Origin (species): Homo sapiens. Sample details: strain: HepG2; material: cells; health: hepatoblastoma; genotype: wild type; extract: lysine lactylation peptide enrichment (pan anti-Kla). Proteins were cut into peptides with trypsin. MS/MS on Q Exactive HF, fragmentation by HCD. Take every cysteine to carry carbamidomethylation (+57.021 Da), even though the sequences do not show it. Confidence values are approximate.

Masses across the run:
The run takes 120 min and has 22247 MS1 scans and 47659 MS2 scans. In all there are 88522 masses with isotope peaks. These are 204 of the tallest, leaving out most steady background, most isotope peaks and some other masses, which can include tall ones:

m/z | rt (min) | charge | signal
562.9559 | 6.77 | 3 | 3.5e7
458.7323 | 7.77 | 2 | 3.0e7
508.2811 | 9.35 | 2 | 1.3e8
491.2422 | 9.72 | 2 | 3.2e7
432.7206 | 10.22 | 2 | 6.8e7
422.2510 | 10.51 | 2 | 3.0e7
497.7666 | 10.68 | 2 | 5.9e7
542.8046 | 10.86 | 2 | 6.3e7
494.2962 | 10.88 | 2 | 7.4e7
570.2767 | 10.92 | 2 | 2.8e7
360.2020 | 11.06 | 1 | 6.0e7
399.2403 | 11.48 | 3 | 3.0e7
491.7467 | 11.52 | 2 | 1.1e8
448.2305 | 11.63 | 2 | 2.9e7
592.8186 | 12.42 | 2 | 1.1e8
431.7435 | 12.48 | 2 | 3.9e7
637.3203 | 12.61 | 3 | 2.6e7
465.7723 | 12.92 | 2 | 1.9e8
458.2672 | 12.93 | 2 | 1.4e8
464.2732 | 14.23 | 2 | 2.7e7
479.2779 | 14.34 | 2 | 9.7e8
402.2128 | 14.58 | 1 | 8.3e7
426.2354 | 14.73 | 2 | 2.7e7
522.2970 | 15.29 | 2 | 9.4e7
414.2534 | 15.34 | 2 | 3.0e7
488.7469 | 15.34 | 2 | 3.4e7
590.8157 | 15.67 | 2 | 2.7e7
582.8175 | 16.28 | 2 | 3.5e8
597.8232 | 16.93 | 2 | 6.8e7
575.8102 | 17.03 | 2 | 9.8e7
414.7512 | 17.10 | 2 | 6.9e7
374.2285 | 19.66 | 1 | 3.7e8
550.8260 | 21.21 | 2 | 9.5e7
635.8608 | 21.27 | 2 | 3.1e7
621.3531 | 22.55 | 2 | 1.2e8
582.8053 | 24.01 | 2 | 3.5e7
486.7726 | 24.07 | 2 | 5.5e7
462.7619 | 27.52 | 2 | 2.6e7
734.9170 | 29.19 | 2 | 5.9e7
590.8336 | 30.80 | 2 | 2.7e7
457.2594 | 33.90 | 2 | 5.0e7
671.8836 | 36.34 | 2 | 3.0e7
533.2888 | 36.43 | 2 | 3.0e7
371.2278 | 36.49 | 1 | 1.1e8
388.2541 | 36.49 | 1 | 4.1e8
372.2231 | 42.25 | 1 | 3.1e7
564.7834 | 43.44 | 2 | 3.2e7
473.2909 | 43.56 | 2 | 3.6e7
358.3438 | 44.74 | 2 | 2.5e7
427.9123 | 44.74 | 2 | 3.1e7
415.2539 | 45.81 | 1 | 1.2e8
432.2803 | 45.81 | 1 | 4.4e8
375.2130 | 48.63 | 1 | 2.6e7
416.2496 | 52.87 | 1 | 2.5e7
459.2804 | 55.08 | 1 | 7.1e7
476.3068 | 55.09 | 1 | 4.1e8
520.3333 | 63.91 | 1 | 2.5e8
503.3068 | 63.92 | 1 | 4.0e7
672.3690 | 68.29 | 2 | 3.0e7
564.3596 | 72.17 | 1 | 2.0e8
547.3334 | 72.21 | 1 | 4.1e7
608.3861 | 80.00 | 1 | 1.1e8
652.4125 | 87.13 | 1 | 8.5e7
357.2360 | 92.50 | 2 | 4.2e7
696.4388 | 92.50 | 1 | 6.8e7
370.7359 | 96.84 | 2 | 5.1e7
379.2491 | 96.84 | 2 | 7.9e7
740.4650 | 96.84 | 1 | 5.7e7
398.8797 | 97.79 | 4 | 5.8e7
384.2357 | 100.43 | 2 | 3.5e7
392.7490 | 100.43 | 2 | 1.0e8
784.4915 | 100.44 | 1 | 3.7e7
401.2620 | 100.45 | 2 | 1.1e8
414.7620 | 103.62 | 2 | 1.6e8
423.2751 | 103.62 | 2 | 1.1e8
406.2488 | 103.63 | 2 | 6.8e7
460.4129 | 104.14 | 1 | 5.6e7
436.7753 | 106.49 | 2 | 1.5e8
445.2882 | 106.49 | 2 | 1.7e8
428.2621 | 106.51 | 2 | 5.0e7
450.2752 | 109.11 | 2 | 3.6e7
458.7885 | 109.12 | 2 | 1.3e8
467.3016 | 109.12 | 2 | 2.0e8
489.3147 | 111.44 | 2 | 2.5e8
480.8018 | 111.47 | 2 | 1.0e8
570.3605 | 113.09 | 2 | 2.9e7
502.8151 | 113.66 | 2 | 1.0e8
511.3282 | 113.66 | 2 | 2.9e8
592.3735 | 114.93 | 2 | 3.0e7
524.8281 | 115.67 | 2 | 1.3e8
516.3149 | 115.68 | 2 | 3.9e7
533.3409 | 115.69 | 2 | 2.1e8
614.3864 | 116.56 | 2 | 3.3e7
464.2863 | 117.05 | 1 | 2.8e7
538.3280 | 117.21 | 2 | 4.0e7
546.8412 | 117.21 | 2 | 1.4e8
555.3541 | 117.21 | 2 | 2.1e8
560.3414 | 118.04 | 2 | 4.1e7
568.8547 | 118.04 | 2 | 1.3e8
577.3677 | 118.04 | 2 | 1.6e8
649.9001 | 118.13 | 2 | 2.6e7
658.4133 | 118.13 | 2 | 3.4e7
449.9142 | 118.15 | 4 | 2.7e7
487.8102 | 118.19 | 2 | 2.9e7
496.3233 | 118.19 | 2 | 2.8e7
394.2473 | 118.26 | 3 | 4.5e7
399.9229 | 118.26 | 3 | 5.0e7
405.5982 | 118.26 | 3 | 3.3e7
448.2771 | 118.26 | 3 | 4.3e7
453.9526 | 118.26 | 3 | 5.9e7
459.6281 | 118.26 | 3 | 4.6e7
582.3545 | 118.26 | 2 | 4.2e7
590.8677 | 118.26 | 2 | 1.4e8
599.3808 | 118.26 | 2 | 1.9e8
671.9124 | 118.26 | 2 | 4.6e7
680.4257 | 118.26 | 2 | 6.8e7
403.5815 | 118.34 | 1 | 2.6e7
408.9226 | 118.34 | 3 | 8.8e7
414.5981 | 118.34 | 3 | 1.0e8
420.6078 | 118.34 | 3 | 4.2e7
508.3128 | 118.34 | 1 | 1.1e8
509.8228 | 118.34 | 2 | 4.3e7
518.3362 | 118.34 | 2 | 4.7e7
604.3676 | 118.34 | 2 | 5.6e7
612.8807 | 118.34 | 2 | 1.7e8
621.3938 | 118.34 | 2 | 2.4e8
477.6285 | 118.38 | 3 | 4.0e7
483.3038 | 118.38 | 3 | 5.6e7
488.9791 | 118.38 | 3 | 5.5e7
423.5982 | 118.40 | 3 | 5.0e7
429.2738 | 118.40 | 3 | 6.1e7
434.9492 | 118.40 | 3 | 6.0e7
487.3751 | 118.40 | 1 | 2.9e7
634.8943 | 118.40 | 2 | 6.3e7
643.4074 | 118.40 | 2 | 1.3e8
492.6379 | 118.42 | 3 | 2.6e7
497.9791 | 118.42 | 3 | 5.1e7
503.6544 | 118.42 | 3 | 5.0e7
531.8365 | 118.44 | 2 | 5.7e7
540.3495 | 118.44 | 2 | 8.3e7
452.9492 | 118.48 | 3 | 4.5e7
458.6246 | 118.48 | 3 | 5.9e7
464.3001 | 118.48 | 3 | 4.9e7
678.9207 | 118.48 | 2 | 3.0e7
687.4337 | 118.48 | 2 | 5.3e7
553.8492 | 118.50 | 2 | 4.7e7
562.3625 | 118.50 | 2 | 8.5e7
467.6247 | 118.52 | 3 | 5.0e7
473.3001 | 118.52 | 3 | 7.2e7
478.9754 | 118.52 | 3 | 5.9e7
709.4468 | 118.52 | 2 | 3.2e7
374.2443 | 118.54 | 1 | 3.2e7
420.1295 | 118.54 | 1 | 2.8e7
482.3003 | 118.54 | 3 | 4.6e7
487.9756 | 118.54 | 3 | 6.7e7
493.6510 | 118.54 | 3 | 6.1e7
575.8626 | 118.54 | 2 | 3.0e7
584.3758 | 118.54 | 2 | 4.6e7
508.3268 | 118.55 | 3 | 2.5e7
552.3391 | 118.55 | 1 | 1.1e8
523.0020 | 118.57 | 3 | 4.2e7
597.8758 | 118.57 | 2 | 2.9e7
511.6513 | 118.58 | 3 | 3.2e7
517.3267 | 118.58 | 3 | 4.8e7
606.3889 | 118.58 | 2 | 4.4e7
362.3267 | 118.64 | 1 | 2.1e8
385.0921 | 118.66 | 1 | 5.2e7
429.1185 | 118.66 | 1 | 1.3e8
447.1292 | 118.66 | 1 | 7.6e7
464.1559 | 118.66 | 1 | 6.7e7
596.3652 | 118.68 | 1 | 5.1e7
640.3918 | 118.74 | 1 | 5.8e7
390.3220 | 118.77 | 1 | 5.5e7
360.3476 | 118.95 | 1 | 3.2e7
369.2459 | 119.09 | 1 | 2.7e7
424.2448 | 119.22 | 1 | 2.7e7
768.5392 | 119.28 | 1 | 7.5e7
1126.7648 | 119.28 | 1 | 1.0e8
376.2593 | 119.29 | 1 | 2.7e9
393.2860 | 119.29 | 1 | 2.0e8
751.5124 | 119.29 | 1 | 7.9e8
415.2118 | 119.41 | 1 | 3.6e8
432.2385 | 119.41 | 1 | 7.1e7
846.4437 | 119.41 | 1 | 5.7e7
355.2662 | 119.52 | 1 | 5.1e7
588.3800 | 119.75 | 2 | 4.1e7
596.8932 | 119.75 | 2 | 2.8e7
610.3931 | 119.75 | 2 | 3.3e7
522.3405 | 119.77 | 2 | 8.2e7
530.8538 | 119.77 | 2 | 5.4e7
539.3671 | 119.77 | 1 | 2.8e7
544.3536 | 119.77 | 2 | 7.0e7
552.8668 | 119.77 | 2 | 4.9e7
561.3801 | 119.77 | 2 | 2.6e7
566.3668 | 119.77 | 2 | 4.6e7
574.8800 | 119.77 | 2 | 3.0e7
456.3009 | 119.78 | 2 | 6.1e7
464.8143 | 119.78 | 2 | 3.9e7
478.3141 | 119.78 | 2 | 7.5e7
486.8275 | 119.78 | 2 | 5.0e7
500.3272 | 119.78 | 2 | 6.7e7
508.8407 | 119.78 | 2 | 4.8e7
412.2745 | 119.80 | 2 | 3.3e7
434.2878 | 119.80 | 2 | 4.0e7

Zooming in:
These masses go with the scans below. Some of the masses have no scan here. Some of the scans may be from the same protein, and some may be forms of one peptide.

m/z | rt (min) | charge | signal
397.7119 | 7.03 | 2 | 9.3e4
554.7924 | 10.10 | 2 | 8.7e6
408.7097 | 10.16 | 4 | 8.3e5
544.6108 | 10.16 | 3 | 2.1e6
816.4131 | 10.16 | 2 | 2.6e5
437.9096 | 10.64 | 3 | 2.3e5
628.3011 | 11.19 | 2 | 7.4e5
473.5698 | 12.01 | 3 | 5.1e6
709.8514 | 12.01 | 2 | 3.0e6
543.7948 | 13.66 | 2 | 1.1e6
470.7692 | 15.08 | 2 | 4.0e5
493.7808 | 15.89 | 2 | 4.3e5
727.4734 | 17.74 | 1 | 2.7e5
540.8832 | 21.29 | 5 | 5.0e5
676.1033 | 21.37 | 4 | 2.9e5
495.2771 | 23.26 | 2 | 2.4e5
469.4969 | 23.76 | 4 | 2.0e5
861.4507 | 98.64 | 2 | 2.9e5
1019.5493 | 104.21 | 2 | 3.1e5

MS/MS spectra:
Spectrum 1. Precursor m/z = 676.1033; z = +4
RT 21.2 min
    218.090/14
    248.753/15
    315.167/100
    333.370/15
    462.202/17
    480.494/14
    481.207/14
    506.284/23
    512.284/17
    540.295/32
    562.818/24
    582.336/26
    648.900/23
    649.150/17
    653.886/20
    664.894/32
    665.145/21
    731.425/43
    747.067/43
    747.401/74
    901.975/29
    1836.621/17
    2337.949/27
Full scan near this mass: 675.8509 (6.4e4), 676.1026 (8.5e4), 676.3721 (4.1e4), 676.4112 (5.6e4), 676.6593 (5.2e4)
Fragment matches: y(4) 506.284; y(6) 731.425; y(10)++ 540.295; y(15)+++ 512.284; y(19)++ 901.975; y(24)+++ 747.067; b(3) 315.167; b(4) 462.202; y(24)+++ iso1 747.401
Best hit: GGK(lac)M(ox)PGGPKPGGGPGLSTPGGHPKPPHR selected as M+1
Reliability: low

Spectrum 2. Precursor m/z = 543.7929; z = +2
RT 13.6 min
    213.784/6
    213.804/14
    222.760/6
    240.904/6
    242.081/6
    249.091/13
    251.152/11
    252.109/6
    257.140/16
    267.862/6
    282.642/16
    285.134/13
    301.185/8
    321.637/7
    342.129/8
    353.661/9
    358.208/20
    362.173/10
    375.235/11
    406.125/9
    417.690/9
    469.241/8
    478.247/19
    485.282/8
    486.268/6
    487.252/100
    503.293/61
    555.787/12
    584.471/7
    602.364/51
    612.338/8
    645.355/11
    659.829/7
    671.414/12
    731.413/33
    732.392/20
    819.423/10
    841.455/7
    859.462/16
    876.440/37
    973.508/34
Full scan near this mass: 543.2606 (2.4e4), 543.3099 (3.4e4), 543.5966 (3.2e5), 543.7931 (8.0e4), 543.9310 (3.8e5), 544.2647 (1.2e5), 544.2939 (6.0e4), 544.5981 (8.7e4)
Fragment matches: y(3) 301.185; y(4) 358.208; y(6) 645.355; y(7) 732.392; y(8) 819.423; y(9) 876.440; y(10) 973.508; y(10)++ 487.252; y(10)-H2O++ 478.247
Best hit: LPGSSK(lac)SGPGK
Reliability: moderate

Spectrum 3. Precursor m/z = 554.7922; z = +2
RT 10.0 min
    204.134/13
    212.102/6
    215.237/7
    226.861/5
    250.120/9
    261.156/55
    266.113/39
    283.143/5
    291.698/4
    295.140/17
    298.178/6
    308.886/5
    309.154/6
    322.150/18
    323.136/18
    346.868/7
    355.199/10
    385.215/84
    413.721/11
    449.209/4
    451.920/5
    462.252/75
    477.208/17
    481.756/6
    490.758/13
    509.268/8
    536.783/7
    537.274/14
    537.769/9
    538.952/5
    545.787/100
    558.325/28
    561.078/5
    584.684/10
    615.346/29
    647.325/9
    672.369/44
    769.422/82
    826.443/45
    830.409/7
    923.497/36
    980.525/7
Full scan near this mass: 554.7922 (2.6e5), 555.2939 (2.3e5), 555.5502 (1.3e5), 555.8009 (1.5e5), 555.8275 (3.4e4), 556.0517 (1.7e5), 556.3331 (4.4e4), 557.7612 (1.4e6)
Fragment matches: y(2) 204.134; y(3) 261.156; y(5) 558.325; y(6) 615.346; y(7) 672.369; y(8) 769.422; y(8)++ 385.215; y(9) 826.443; y(9)++ 413.721; y(10) 923.497; y(10)++ 462.252; y(11) 980.525; y(11)++ 490.758; b(3) 283.143; b(3)-NH3 266.113; b(4)-H2O 322.150; b(4)-NH3 323.136; b(6)-NH3 477.208; b(9)-H2O 830.409; parent-H2O++ 545.787; GPG internal 212.102; PK(lac) internal 298.178; GPGP internal 309.154; GPK(lac) internal 355.199
Best hit: QGPGPGGPK(lac)GGK
Reliability: high

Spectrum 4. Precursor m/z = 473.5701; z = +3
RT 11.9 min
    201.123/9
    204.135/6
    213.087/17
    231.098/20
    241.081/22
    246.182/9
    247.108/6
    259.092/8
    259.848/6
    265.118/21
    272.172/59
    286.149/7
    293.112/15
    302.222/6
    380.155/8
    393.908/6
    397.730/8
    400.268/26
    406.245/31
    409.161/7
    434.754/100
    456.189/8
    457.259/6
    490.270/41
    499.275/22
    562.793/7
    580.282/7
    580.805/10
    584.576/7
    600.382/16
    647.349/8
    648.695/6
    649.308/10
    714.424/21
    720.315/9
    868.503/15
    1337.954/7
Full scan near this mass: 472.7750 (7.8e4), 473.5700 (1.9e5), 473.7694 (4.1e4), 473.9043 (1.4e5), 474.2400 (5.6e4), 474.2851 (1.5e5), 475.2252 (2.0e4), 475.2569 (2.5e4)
Fragment matches: y(2) 272.172; y(3) 400.268; y(4) 600.382; y(5) 714.424; y(6)++ 406.245; y(7) 868.503; y(7)++ 434.754; y(8)++ 499.275; y(9)++ 580.805; b(2) 259.092; y(6)-NH3++ 397.730; y(8)-H2O++ 490.270; b(2)-H2O 241.081; a(2) 231.098; EY-CO internal 265.118; EY internal 293.112
Best hit: EEYEGPNK(lac)KPR
Reliability: high

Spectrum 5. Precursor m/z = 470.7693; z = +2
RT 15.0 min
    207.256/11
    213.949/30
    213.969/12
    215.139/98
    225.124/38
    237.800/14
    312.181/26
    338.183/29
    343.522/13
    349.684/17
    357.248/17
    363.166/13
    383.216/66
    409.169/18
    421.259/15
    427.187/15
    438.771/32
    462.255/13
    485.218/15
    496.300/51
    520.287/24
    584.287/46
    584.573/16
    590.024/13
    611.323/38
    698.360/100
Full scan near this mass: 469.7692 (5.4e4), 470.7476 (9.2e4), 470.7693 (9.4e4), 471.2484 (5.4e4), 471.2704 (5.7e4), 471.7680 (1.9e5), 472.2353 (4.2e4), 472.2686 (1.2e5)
Fragment matches: y(3) 357.248; b(2) 338.183; b(3) 485.218; b(4) 584.287; b(4)-CH4SO 520.287; parent-CH4SO++ 438.771; parent-NH3++ 462.255
Best hit: HK(lac)M(ox)VPIK
Reliability: high

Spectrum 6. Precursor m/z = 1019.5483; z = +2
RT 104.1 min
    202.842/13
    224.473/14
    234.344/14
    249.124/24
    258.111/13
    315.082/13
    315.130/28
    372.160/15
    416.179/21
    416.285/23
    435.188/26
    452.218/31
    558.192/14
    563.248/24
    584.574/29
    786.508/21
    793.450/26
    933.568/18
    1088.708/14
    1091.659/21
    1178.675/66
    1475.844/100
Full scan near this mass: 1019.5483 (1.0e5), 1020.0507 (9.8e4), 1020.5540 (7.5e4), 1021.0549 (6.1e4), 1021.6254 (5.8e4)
Fragment matches: y(4) 416.285; y(7) 786.508; y(8) 933.568; y(10) 1091.659; y(11) 1178.675; y(14) 1475.844; b(2) 249.124; b(4) 435.188; b(5) 563.248; y(15)-H2O++ 793.450; EQ internal 258.111; GEQ internal 315.130; TGEQ internal 416.179
Best hit: FTGEQPSISGTFGLK(lac)GLVK
Reliability: low

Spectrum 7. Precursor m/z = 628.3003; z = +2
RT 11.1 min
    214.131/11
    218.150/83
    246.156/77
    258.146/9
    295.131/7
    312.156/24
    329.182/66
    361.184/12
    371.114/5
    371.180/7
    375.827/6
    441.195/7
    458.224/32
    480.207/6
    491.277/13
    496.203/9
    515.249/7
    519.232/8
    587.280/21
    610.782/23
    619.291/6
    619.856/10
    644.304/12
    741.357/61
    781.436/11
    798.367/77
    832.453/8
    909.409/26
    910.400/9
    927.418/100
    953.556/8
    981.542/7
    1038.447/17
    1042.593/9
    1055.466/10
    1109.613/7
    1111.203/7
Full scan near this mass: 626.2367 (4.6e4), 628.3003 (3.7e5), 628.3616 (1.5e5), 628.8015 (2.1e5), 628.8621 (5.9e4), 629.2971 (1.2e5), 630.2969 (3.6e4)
Fragment matches: y(2) 246.156; y(3) 361.184; y(5) 587.280; y(6) 644.304; y(7) 741.357; y(7)++ 371.180; y(8) 798.367; y(9) 927.418; y(10) 1055.466; b(2) 329.182; b(3) 458.224; b(4) 515.249; y(9)-H2O 909.409; y(9)-NH3 910.400; y(10)-NH3 1038.447; y(10)-H2O++ 519.232; b(2)-NH3 312.156; b(3)-NH3 441.195; parent-H2O++ 619.291; PGPED internal 496.203
Best hit: K(lac)QEGPGPEDAR
Reliability: high

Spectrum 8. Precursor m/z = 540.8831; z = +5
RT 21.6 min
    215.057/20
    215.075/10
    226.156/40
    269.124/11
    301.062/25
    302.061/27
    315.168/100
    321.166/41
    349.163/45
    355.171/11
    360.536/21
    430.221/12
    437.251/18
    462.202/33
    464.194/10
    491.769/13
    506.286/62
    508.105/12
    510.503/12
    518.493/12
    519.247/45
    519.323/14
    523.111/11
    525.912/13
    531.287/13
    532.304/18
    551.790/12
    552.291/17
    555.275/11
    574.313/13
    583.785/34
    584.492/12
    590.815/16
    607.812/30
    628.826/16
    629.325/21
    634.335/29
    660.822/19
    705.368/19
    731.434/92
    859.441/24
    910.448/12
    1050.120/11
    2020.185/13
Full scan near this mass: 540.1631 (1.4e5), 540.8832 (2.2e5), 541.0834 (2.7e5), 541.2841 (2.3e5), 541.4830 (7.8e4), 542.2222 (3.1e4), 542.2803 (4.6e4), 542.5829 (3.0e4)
Fragment matches: y(4) 506.286; y(6) 731.434; y(9)++ 491.769; y(10)+++ 360.536; y(11)++ 590.815; y(12)++ 634.335; y(16)+++ 531.287; b(3) 315.168; b(4) 462.202; b(12)++ 555.275; b(13)++ 583.785; b(15)++ 660.822; PK internal 226.156; PGGG internal 269.124; PGGH internal 349.163; PGGPK internal 437.251; PGGHPK internal 574.313
Best hit: GGK(lac)M(ox)PGGPKPGGGPGLSTPGGHPKPPHR
Reliability: very low

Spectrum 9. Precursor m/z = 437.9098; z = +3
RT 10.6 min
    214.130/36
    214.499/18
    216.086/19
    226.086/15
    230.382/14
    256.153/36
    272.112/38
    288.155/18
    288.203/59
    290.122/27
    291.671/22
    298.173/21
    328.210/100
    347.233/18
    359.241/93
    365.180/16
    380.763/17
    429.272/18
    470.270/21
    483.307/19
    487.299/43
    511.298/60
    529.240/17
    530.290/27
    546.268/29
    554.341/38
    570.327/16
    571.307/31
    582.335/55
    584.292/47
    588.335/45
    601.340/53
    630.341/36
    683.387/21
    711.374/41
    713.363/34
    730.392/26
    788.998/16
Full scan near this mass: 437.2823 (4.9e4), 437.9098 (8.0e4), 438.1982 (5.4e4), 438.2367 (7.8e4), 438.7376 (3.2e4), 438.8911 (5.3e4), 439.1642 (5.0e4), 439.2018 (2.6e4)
Fragment matches: y(2) 288.203; y(3) 359.241; y(4) 487.299; y(5) 601.340; b(2) 214.130; b(4) 511.298; b(4)++ 256.153; b(5) 582.335; b(5)++ 291.671; b(6) 711.374; y(4)-NH3 470.270; y(6)-NH3 713.363; a(4) 483.307; a(5) 554.341; a(6) 683.387; PK(lac) internal 298.173
Best hit: GRPK(lac)AENQALR
Reliability: high

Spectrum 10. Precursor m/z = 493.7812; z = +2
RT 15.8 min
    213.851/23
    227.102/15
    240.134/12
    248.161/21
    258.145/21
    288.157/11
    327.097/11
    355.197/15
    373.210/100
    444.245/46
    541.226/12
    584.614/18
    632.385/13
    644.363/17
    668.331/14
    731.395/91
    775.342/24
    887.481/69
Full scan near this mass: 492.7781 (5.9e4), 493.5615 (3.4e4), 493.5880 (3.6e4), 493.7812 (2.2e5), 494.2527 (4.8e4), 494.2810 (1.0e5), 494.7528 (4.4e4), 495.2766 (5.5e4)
Fragment matches: y(3) 373.210; y(4) 444.245; y(5) 644.363; y(6) 731.395; y(8) 887.481; y(2)-H2O 258.145; y(3)-H2O 355.197; PE internal 227.102; SK(lac) internal 288.157
Best hit: VGVSK(lac)APEK
Reliability: moderate

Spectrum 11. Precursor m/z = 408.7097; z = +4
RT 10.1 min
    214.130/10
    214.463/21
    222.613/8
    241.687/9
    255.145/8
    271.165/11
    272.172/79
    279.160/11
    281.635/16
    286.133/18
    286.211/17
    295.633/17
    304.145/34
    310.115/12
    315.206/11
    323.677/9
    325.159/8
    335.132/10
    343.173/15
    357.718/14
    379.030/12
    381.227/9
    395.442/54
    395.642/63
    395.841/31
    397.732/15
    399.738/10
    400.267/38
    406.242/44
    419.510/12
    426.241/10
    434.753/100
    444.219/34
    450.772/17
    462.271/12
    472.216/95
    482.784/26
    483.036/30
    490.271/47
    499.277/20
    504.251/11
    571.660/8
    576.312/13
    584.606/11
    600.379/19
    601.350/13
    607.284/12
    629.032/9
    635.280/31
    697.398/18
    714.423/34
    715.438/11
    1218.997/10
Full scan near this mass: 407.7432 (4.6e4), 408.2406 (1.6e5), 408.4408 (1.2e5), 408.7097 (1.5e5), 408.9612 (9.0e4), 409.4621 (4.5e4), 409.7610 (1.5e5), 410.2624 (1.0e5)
Relative to scan 4, the neutral mass is about 213.12 Da heavier. Recurring here: scan 4's y(2), y(3), y(4), y(5), y(6)++, y(7)++ and y(8)++. Shifted by that mass: that scan's b(2) to 472.216 (b(4) here).
Fragment matches: y(2) 272.172; y(3) 400.267; y(4) 600.379; y(5) 714.423; y(5)++ 357.718; y(6)++ 406.242; y(6)+++ 271.165; y(7)++ 434.753; y(8)++ 499.277; b(2) 214.130; b(3) 343.173; b(4) 472.216; b(5) 635.280; y(2)-NH3 255.145; y(5)-NH3 697.398; y(6)-NH3++ 397.732; y(7)-NH3++ 426.241; y(8)-H2O++ 490.271; b(3)-H2O 325.159; a(4) 444.219; a(5) 607.284
Best hit: GREEYEGPNK(lac)KPR
Reliability: high

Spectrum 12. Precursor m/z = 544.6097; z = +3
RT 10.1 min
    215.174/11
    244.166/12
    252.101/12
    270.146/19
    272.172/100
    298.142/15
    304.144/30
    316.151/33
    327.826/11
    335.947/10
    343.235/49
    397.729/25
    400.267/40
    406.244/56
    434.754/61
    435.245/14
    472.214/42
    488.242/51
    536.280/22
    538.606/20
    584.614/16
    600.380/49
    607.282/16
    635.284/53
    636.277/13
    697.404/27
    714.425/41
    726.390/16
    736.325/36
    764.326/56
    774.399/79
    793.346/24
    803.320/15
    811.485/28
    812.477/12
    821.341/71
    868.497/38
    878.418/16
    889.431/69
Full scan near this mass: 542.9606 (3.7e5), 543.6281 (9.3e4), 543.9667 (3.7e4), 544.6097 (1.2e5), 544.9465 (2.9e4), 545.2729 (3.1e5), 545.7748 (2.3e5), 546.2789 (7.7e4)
The same neutral mass as scan 11, in a different charge state and at about the same time. Recurring here: that scan's b(4), b(5), y(2), y(3), y(4), y(5), y(6)++ and y(7)++.
Fragment matches: y(2) 272.172; y(3) 400.267; y(4) 600.380; y(5) 714.425; y(6) 811.485; y(6)++ 406.244; y(7) 868.497; y(7)++ 434.754; b(4) 472.214; b(5) 635.284; b(6) 764.326; b(7) 821.341; y(5)-NH3 697.404; y(6)-NH3++ 397.729; b(7)-H2O 803.320; a(5) 607.282; a(6) 736.325; a(7) 793.346; parent-H2O+++ 538.606
Best hit: GREEYEGPNK(lac)KPR
Reliability: moderate
Alternative assignments: GREEYEGPNKK(lac)PR, very low

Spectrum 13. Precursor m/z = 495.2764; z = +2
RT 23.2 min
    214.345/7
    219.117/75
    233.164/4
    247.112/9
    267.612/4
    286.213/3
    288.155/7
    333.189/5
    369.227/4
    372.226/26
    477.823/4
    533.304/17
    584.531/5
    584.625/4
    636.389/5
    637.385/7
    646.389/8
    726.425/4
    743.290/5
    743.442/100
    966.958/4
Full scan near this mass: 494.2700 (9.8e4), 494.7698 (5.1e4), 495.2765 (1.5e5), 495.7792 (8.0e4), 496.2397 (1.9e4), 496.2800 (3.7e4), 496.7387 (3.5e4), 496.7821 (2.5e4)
Fragment matches: y(3) 333.189; y(4) 533.304; y(5) 646.389; y(6) 743.442; y(6)++ 372.226; b(2) 247.112; a(2) 219.117
Best hit: M(ox)VPIK(lac)GTR
Reliability: high

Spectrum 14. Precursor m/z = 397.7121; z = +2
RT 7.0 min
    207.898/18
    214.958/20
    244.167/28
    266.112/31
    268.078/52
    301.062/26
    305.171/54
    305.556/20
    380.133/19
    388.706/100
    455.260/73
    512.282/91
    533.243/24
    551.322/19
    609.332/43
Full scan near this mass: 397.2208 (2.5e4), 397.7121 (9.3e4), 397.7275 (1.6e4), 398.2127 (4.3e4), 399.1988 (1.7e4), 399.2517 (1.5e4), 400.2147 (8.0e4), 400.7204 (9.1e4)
Relative to scan 3, the neutral mass is about 314.16 Da lighter. Moved by the same mass, divided by the ion's charge: that scan's y(5) to 244.167 (y(2) here), y(8) to 455.260 (y(5) here), y(9) to 512.282 (y(6) here), y(10) to 609.332 (y(7) here), y(10)++ to 305.171 (y(7)++ here).
Fragment matches: y(2) 244.167; y(5) 455.260; y(6) 512.282; y(7) 609.332; y(7)++ 305.171; b(3)-NH3 266.112; b(7)-H2O 533.243; parent-H2O++ 388.706
Best hit: QGPGPGGPK
Reliability: very high

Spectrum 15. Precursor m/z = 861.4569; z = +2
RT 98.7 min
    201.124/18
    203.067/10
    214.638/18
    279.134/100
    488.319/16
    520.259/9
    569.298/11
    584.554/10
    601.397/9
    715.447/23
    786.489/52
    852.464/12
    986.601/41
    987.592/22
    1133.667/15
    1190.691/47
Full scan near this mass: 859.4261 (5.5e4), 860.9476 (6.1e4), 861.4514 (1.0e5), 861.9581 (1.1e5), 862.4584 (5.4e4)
Fragment matches: y(4) 488.319; y(6) 715.447; y(7) 786.489; y(8) 986.601; y(9) 1133.667; y(10) 1190.691; b(2) 201.124; SD internal 203.067
Best hit: ISDSEGFK(lac)ANLSLLR
Reliability: high

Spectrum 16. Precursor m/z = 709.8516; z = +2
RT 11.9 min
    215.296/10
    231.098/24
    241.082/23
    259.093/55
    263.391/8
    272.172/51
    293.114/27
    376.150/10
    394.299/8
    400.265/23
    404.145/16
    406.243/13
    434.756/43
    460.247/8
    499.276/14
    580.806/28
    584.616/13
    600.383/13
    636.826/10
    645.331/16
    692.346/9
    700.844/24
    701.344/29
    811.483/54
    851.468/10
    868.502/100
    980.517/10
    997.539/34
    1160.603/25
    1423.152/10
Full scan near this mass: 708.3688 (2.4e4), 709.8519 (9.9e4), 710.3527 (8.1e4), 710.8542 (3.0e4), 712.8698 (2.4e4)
The same neutral mass as scan 4, in a different charge state and at about the same time. Recurring here: scan 4's y(2), y(3), y(4), y(6)++, y(7), y(7)++, y(8)++ and y(9)++.
Fragment matches: y(2) 272.172; y(3) 400.265; y(4) 600.383; y(6) 811.483; y(6)++ 406.243; y(7) 868.502; y(7)++ 434.756; y(8) 997.539; y(8)++ 499.276; y(9) 1160.603; y(9)++ 580.806; y(10)++ 645.331; b(2) 259.093; y(7)-NH3 851.468; y(8)-NH3 980.517; b(2)-H2O 241.082; b(3)-H2O 404.145; a(2) 231.098; parent-H2O++ 700.844; parent-NH3++ 701.344; EY internal 293.114
Best hit: EEYEGPNK(lac)KPR
Reliability: high
Alternative assignments: EEYEGPNKK(lac)PR, very low

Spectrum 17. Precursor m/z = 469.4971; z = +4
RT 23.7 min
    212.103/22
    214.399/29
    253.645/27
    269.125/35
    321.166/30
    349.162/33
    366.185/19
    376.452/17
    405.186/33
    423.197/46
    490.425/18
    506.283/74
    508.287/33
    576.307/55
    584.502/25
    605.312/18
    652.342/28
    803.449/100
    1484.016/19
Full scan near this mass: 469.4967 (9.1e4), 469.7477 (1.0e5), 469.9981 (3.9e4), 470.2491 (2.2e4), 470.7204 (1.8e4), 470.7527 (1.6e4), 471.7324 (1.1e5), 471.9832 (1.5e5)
Fragment matches: y(4) 506.283; y(4)++ 253.645; y(6) 803.449; y(10)++ 576.307; b(3) 212.103; b(4) 269.125; b(6) 423.197; b(6)-H2O 405.186; PGGH internal 349.162
Best hit: PGGGPGLSTPGGHPK(lac)PPHR
Reliability: low

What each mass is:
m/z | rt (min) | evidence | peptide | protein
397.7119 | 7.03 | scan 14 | QGPGPGGPK | SFPQ
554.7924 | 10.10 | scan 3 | QGPGPGGPK(lac)GGK | SFPQ
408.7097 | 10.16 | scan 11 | GREEYEGPNK(lac)KPR | SFPQ
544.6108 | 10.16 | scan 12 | GREEYEGPNK(lac)KPR (site uncertain) | SFPQ
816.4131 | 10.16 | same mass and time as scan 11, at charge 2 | GREEYEGPNK(lac)KPR | SFPQ
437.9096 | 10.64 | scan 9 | GRPK(lac)AENQALR | ZNF512B
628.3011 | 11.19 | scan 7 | K(lac)QEGPGPEDAR | ZNF512B
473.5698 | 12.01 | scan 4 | EEYEGPNK(lac)KPR | SFPQ
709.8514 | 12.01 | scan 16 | EEYEGPNK(lac)KPR (site uncertain) | SFPQ
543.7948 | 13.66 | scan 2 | LPGSSK(lac)SGPGK (uncertain) | ZNF512B, if the peptide is right
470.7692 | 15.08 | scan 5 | HK(lac)M(ox)VPIK | IKZF5
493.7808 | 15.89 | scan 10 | VGVSK(lac)APEK (uncertain) | ZNF512B, if the peptide is right
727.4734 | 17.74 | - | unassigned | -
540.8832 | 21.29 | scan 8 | GGK(lac)M(ox)PGGPKPGGGPGLSTPGGHPKPPHR (only a guess) | SFPQ, if the peptide is right
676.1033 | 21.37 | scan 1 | GGK(lac)M(ox)PGGPKPGGGPGLSTPGGHPKPPHR selected as M+1 (only a guess) | SFPQ, if the peptide is right
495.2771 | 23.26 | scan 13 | M(ox)VPIK(lac)GTR | IKZF5
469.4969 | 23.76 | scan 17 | PGGGPGLSTPGGHPK(lac)PPHR (only a guess) | SFPQ, if the peptide is right
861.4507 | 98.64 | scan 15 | ISDSEGFK(lac)ANLSLLR | SFPQ
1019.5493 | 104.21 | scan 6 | FTGEQPSISGTFGLK(lac)GLVK (only a guess) | ZNF512B, if the peptide is right

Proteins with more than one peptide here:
- Scans 3, 4, 11, 12, 14, 15 and 16: 5 peptides of Splicing factor, proline- and glutamine-rich (SFPQ, P23246). These scans cover residues 200-211, 272-286 and 694-706 of its 707 residues. Scans 1, 8 and 17 may belong here too.
- Scans 5 and 13: 2 peptides of Zinc finger protein Pegasus (IKZF5, Q9H5V7). These scans cover residues 161-170 of its 419 residues.
- Scans 7 and 9: 2 peptides of Zinc finger protein 512B (ZNF512B, Q96KM6). These scans cover residues 75-85 and 460-470 of its 892 residues. Scans 2, 6 and 10 may belong here too.